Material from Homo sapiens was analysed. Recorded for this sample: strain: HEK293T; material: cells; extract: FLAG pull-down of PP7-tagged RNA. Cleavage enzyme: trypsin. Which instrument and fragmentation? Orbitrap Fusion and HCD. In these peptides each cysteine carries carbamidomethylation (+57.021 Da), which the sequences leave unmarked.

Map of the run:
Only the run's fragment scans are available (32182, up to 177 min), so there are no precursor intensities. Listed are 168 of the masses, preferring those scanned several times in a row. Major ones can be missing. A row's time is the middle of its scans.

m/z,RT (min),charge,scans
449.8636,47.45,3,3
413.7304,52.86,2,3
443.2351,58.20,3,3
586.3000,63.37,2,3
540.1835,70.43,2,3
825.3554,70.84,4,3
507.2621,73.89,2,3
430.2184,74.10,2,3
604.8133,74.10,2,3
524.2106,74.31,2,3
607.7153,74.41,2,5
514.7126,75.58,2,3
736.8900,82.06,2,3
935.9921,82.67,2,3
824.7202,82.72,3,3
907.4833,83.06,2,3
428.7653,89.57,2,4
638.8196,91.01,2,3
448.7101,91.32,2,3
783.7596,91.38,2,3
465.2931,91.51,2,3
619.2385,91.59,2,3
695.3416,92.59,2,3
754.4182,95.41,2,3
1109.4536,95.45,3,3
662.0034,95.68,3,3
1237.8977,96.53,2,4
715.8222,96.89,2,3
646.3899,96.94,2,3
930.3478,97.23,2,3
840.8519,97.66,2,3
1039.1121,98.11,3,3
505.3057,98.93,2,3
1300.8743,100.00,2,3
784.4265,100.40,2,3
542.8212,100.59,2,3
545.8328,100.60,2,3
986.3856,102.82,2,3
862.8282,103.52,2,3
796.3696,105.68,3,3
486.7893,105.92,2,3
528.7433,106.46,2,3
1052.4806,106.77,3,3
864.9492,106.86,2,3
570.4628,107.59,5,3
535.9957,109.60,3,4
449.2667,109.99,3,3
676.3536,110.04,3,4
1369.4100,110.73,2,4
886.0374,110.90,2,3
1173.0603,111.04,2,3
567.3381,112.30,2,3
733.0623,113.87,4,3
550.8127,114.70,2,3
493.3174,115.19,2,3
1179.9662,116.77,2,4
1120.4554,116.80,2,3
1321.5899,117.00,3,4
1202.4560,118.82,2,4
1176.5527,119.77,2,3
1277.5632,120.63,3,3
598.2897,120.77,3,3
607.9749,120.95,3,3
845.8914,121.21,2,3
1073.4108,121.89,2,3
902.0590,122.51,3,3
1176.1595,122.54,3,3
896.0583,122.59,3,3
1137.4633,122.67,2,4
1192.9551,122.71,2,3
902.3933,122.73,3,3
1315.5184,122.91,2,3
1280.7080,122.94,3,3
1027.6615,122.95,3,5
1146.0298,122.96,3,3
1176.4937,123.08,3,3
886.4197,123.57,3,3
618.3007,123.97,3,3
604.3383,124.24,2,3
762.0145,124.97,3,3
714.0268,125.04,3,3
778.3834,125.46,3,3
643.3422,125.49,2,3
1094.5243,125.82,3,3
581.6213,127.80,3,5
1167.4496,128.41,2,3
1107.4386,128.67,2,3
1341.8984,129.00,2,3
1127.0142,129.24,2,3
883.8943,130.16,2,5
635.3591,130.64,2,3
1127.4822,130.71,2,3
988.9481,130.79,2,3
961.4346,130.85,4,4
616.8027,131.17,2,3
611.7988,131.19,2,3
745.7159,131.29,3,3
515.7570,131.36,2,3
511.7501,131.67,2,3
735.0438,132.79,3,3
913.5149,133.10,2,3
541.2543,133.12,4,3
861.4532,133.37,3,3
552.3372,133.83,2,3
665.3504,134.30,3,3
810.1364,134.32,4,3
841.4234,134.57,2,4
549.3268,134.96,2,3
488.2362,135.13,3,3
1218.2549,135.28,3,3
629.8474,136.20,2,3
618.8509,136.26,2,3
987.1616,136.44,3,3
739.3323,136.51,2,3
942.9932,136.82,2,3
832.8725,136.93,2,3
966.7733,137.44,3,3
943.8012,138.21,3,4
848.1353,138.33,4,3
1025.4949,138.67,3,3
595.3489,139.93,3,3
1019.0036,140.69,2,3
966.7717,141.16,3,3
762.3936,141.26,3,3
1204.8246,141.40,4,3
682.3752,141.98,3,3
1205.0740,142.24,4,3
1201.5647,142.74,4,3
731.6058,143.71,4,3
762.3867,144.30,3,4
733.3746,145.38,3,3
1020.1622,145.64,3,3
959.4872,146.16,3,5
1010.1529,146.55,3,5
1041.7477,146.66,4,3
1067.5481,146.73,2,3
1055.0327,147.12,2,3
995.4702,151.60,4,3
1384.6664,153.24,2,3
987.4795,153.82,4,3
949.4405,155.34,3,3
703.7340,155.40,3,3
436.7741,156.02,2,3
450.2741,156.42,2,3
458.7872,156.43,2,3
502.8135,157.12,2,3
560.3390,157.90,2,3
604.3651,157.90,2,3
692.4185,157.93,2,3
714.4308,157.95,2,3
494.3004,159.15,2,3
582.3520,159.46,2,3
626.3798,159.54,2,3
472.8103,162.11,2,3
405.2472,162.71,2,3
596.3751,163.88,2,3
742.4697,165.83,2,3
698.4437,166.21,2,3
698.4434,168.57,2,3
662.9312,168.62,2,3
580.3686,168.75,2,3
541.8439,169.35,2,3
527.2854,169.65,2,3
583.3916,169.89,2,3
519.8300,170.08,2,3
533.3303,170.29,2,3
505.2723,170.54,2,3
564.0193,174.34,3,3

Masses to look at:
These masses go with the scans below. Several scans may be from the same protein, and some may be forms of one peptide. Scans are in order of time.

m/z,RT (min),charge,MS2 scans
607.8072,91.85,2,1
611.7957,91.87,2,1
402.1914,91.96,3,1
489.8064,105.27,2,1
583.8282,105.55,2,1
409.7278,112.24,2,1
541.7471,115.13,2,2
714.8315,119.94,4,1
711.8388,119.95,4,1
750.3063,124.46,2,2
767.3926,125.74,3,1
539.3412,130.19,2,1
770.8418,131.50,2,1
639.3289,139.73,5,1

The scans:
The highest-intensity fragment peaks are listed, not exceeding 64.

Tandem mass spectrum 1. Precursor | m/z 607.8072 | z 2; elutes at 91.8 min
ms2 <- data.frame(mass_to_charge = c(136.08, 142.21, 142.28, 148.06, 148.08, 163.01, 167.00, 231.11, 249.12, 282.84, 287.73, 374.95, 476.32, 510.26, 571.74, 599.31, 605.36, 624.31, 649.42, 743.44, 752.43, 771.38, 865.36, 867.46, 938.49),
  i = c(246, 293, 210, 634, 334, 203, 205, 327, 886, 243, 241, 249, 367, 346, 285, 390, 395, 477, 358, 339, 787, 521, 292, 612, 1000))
Sequence: EFADFEYR[Label:13C(6)]K[Label:2H(4)]
Confidence in the match: 99%
Labelled peaks: 476.32: y3, 605.36: y4, 752.43: y5, 867.46: y6, 938.49: y7, 249.12: a2, 136.08: imm Y

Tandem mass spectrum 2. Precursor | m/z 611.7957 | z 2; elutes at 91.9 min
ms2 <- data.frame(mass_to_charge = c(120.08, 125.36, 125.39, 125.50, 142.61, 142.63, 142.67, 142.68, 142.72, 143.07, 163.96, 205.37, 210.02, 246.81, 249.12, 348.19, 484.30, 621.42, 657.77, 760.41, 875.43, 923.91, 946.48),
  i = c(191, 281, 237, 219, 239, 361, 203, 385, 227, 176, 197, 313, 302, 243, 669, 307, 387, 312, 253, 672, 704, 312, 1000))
Against scan 1, the neutral mass is about 7.98 Da heavier. Moved by the same mass: scan 1's y3 to 484.30, y5 to 760.41, y6 to 875.43, y7 to 946.48.
Sequence: EFADFEYR[Label:13C(6)15N(4)]K[Label:13C(6)15N(2)]
Confidence in the match: 99%
Labelled peaks: 484.30: y3, 760.41: y5, 875.43: y6, 946.48: y7, 249.12: a2, 120.08: imm F

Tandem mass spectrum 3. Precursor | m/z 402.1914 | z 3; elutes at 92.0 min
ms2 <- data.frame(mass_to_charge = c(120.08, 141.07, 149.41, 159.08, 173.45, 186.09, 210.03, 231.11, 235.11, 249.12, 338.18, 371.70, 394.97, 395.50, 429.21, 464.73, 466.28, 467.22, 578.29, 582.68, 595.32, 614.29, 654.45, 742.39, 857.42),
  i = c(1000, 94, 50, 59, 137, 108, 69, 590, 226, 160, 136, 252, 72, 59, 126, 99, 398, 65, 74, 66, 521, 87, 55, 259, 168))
Against scan 1, the neutral mass is about 10.05 Da lighter. Moved by the same mass: scan 1's y3 to 466.28, y4 to 595.32, y5 to 742.39, y6 to 857.42.
Sequence: EFADFEYRK
Confidence in the match: 99%
Labelled peaks: 466.28: y3, 595.32: y4, 742.39: y5, 371.70: y5++, 857.42: y6, 429.21: y6++, 464.73: y7++, 578.29: y4-NH3, 249.12: a2, 120.08: imm F

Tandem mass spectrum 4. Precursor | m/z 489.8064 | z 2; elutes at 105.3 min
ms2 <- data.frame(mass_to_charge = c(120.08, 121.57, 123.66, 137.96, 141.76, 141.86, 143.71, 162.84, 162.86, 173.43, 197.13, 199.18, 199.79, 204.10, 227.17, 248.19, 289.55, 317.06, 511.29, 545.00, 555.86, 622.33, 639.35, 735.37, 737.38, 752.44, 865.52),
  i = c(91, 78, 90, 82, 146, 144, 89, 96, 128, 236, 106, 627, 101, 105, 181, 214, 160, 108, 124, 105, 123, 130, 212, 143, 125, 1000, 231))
Sequence: LLLQNELK[Label:13C(6)15N(2)]
Confidence in the match: 99%
Labelled peaks: 511.29: y4, 639.35: y5, 752.44: y6, 865.52: y7, 227.17: b2, 622.33: y5-NH3, 199.18: a2

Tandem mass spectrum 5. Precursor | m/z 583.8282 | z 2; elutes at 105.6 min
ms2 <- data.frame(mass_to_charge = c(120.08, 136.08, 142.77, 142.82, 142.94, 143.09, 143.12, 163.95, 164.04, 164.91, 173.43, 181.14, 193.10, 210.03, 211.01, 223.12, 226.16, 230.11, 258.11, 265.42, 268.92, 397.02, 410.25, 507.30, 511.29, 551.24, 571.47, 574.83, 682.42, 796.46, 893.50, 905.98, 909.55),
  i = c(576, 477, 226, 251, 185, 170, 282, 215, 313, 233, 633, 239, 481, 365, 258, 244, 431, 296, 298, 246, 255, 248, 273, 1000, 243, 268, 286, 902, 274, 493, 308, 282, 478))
Sequence: QEINTLLEAK[Label:13C(6)15N(2)]
Confidence in the match: 65%
Labelled peaks: 226.16: y2, 682.42: y6, 796.46: y7, 909.55: y8, 258.11: b2, 511.29: y9-NH3++, 230.11: a2, 574.83: precursor-H2O++

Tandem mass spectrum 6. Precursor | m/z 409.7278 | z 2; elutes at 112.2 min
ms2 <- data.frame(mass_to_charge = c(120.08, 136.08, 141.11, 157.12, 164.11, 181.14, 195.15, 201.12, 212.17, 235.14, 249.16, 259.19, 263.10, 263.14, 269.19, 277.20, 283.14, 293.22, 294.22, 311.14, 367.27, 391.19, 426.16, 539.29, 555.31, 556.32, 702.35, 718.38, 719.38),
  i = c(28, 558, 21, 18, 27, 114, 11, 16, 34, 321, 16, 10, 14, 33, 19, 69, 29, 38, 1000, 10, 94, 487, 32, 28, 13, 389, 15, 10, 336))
Sequence: VYQVSSK[Label:13C(6)15N(2)]
Confidence in the match: 85%
Labelled peaks: 556.32: y5, 719.38: y6, 263.14: b2, 391.19: b3, 539.29: y5-NH3, 702.35: y6-NH3, 235.14: a2, 136.08: imm Y

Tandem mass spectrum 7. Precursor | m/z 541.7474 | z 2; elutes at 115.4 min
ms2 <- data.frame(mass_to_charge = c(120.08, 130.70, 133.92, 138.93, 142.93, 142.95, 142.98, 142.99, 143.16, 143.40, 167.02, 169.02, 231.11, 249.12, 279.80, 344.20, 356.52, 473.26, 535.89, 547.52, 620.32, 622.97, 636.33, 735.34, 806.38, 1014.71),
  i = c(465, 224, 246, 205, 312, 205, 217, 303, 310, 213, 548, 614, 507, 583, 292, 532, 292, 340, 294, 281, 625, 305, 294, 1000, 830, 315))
Compared with scan 3, this peptide measures about 122.07 Da lighter. Moved by the same mass: that scan's y3 to 344.20 (y2 here), y5 to 620.32 (y4 here), y6 to 735.34 (y5 here).
Sequence: EFADFEYR[Label:13C(6)]
Confidence in the match: 99%
Labelled peaks: 344.20: y2, 620.32: y4, 735.34: y5, 806.38: y6, 249.12: a2, 120.08: imm F

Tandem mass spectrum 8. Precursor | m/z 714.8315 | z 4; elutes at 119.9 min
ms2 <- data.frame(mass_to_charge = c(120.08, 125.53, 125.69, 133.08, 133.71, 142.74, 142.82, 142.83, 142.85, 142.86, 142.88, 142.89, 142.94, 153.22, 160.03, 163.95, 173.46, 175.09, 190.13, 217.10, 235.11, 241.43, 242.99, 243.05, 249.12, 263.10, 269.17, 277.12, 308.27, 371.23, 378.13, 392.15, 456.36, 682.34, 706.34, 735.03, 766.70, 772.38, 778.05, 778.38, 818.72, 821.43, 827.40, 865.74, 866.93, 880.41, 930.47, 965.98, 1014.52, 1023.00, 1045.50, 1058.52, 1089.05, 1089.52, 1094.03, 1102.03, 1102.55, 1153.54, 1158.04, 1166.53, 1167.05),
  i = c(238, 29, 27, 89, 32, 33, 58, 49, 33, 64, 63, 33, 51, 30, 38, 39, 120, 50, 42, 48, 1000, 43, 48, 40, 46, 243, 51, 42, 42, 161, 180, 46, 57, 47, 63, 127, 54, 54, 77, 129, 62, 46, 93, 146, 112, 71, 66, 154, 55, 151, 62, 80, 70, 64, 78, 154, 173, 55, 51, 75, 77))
Sequence: DFDFESANAQFNK[Label:13C(6)15N(2)]EEIDR[Label:13C(6)15N(4)]EFHNK[Label:13C(6)15N(2)]
Confidence in the match: 90%
Labelled peaks: 269.17: y2, 682.34: y5, 930.47: y14++, 965.98: y15++, 1023.00: y16++, 1058.52: y17++, 1102.03: y18++, 735.03: y18+++, 778.05: y19+++, 263.10: b2, 378.13: b3, 1158.04: y19-NH3++, 235.11: a2, 249.12: int FE-CO, 277.12: int FE, 120.08: imm F, 778.38: y19+++ M+1

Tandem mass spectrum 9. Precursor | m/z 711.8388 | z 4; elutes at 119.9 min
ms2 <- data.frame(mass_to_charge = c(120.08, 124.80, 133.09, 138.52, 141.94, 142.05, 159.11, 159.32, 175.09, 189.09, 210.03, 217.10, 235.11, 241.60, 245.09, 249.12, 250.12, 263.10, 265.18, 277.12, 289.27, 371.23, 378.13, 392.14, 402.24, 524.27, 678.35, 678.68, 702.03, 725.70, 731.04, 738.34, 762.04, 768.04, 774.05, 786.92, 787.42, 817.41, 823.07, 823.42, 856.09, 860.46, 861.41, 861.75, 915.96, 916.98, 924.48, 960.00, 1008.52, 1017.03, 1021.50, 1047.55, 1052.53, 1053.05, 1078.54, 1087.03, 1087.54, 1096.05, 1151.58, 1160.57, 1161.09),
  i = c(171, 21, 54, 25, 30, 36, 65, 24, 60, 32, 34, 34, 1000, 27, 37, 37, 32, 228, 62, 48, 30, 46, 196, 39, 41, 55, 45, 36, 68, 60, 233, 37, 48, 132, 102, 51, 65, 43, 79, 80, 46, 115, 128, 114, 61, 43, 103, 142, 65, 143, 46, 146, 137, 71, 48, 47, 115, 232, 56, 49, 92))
Compared with scan 8, the neutral mass is about 11.97 Da lighter. The peaks in common include that scan's b2 and b3. Moved by the same mass, divided by the ion's charge: scan 8's y14++ to 924.48, y15++ to 960.00, y16++ to 1017.03, y17++ to 1052.53, y18++ to 1096.05.
Sequence: DFDFESANAQFNK[Label:2H(4)]EEIDR[Label:13C(6)]EFHNK[Label:2H(4)]
Confidence in the match: 99%
Labelled peaks: 265.18: y2, 402.24: y3, 678.35: y5, 786.92: y12++, 860.46: y13++, 924.48: y14++, 960.00: y15++, 1017.03: y16++, 1052.53: y17++, 702.03: y17+++, 1096.05: y18++, 731.04: y18+++, 1160.57: y19++, 774.05: y19+++, 823.07: y20+++, 861.41: y21+++, 263.10: b2, 378.13: b3, 915.96: y14-NH3++, 1008.52: y16-NH3++, 1087.03: y18-H2O++, 1087.54: y18-NH3++, 1151.58: y19-H2O++, 245.09: b2-H2O, 235.11: a2, 249.12: int FE-CO, 277.12: int FE, 392.14: int DFE, 120.08: imm F, 787.42: y12++ M+1

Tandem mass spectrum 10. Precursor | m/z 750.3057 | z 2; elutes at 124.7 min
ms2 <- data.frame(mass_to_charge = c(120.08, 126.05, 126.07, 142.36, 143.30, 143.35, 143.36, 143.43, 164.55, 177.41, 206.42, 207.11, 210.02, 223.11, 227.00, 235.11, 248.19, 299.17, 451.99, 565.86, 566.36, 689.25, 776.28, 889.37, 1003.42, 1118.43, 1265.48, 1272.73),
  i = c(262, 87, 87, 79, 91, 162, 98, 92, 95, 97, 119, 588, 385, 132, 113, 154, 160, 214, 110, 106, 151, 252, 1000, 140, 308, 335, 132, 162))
Sequence: SFFDNISCDDNR[Label:13C(6)15N(4)]
Confidence in the match: 99%
Labelled peaks: 299.17: y2, 689.25: y5, 776.28: y6, 889.37: y7, 1003.42: y8, 1118.43: y9, 235.11: b2, 207.11: a2, 120.08: imm F

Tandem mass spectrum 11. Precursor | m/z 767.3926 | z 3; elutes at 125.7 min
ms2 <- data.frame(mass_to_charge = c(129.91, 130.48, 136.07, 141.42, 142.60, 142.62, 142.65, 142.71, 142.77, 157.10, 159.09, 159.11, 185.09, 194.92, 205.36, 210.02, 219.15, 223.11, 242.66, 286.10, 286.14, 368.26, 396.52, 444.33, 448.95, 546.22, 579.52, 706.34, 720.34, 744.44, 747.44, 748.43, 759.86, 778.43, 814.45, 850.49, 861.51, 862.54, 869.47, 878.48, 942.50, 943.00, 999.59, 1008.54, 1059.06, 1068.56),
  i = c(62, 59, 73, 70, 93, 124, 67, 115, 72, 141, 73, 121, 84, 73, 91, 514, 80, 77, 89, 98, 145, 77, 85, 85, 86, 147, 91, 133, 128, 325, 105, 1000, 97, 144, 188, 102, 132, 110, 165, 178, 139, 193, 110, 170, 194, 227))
Sequence: SPTMEQAVQTASAHLPAPAAVGR[Label:13C(6)15N(4)]
Confidence in the match: 90%
Labelled peaks: 748.43: y8, 861.51: y9, 778.43: y16++, 942.50: y19++, 185.09: b2, 286.14: b3, 546.22: b5, 720.34: b14++, 869.47: y18-NH3++, 157.10: a2, 943.00: y19++ M+1

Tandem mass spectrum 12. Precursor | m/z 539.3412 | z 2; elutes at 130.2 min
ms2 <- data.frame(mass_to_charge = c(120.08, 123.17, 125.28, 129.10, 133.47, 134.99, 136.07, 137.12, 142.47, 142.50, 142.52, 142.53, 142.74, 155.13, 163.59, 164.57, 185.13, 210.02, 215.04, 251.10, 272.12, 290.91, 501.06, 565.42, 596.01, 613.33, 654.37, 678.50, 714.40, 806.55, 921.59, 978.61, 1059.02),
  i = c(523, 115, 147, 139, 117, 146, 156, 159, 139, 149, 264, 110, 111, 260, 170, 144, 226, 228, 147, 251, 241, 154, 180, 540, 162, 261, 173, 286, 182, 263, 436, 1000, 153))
Sequence: VGDQILLAIK[Label:13C(6)15N(2)]
Confidence in the match: 99%
Labelled peaks: 155.13: y1, 565.42: y5, 678.50: y6, 806.55: y7, 921.59: y8, 978.61: y9, 272.12: b3, 137.12: y1-H2O, 129.10: a2, 185.13: int LA

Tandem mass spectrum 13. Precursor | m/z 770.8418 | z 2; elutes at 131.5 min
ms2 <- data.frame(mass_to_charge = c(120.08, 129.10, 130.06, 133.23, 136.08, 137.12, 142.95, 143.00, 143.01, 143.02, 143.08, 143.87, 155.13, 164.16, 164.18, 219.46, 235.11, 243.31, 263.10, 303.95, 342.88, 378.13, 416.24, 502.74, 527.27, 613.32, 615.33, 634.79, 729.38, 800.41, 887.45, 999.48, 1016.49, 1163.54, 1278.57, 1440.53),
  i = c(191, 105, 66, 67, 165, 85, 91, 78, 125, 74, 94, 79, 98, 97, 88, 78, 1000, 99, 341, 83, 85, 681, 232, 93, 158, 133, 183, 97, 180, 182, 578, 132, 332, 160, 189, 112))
Sequence: DFDFESANAQFNK[Label:13C(6)15N(2)]
Confidence in the match: 99%
Labelled peaks: 155.13: y1, 416.24: y3, 615.33: y5, 729.38: y6, 800.41: y7, 887.45: y8, 1016.49: y9, 1163.54: y10, 1278.57: y11, 263.10: b2, 378.13: b3, 137.12: y1-H2O, 527.27: y4-NH3, 235.11: a2, 120.08: imm F

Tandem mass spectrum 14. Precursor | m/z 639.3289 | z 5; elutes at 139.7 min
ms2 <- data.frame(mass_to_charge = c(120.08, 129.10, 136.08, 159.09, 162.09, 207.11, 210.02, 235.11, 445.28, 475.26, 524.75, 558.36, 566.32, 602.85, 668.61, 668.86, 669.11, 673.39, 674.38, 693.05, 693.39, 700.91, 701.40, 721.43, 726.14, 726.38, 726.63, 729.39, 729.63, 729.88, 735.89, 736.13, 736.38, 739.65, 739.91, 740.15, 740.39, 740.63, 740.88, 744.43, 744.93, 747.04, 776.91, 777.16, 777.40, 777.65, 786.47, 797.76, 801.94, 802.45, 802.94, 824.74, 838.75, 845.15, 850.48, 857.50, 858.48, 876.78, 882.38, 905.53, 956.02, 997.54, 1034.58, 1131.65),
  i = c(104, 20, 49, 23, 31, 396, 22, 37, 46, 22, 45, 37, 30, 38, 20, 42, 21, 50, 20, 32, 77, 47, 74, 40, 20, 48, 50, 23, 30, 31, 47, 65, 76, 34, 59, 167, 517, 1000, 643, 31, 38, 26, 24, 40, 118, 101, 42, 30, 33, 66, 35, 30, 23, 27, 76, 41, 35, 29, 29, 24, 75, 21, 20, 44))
Sequence: SFGTEDR[Label:13C(6)15N(4)]PTDR[Label:13C(6)15N(4)]PIPPR[Label:13C(6)15N(4)]DEVFEYIIFR[Label:13C(6)15N(4)]
Confidence in the match: 65%
Labelled peaks: 445.28: y3, 558.36: y4, 721.43: y5, 850.48: y6, 997.54: y7, 956.02: y15++, 693.05: y16+++, 235.11: b2, 824.74: b21+++, 207.11: a2, 120.08: imm F, 136.08: imm Y, 693.39: y16+++ M+1

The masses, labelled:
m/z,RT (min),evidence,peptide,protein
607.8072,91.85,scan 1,EFADFEYR[Label:13C(6)]K[Label:2H(4)],LSM14A
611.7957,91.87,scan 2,EFADFEYR[Label:13C(6)15N(4)]K[Label:13C(6)15N(2)],LSM14A
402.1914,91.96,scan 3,EFADFEYRK,LSM14A
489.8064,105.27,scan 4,LLLQNELK[Label:13C(6)15N(2)],ROCK1
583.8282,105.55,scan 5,QEINTLLEAK[Label:13C(6)15N(2)] (uncertain),"ROCK1, if the peptide is right"
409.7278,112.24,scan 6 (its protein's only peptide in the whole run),VYQVSSK[Label:13C(6)15N(2)],FMN2 (rests on one peptide)
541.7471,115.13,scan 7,EFADFEYR[Label:13C(6)],LSM14A
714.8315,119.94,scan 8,DFDFESANAQFNK[Label:13C(6)15N(2)]EEIDR[Label:13C(6)15N(4)]EFHNK[Label:13C(6)15N(2)],LSM14A
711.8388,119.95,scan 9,DFDFESANAQFNK[Label:2H(4)]EEIDR[Label:13C(6)]EFHNK[Label:2H(4)],LSM14A
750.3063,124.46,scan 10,SFFDNISCDDNR[Label:13C(6)15N(4)],LSM14A
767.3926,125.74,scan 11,SPTMEQAVQTASAHLPAPAAVGR[Label:13C(6)15N(4)],LSM14A
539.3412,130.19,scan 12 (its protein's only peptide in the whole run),VGDQILLAIK[Label:13C(6)15N(2)],MRPL14 (rests on one peptide)
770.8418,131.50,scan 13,DFDFESANAQFNK[Label:13C(6)15N(2)],LSM14A
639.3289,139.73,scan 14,SFGTEDR[Label:13C(6)15N(4)]PTDR[Label:13C(6)15N(4)]PIPPR[Label:13C(6)15N(4)]DEVFEYIIFR[Label:13C(6)15N(4)] (uncertain),"LSM14A, if the peptide is right"

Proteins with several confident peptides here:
- Scans 1, 2, 3, 7, 8, 9, 10, 11 and 13: 6 peptides of Protein LSM14 homolog A (LSM14A, Q8ND56). These scans cover residues 192-214, 295-317, 368-379 and 449-457 of its 463 residues. Scan 14 may belong here too.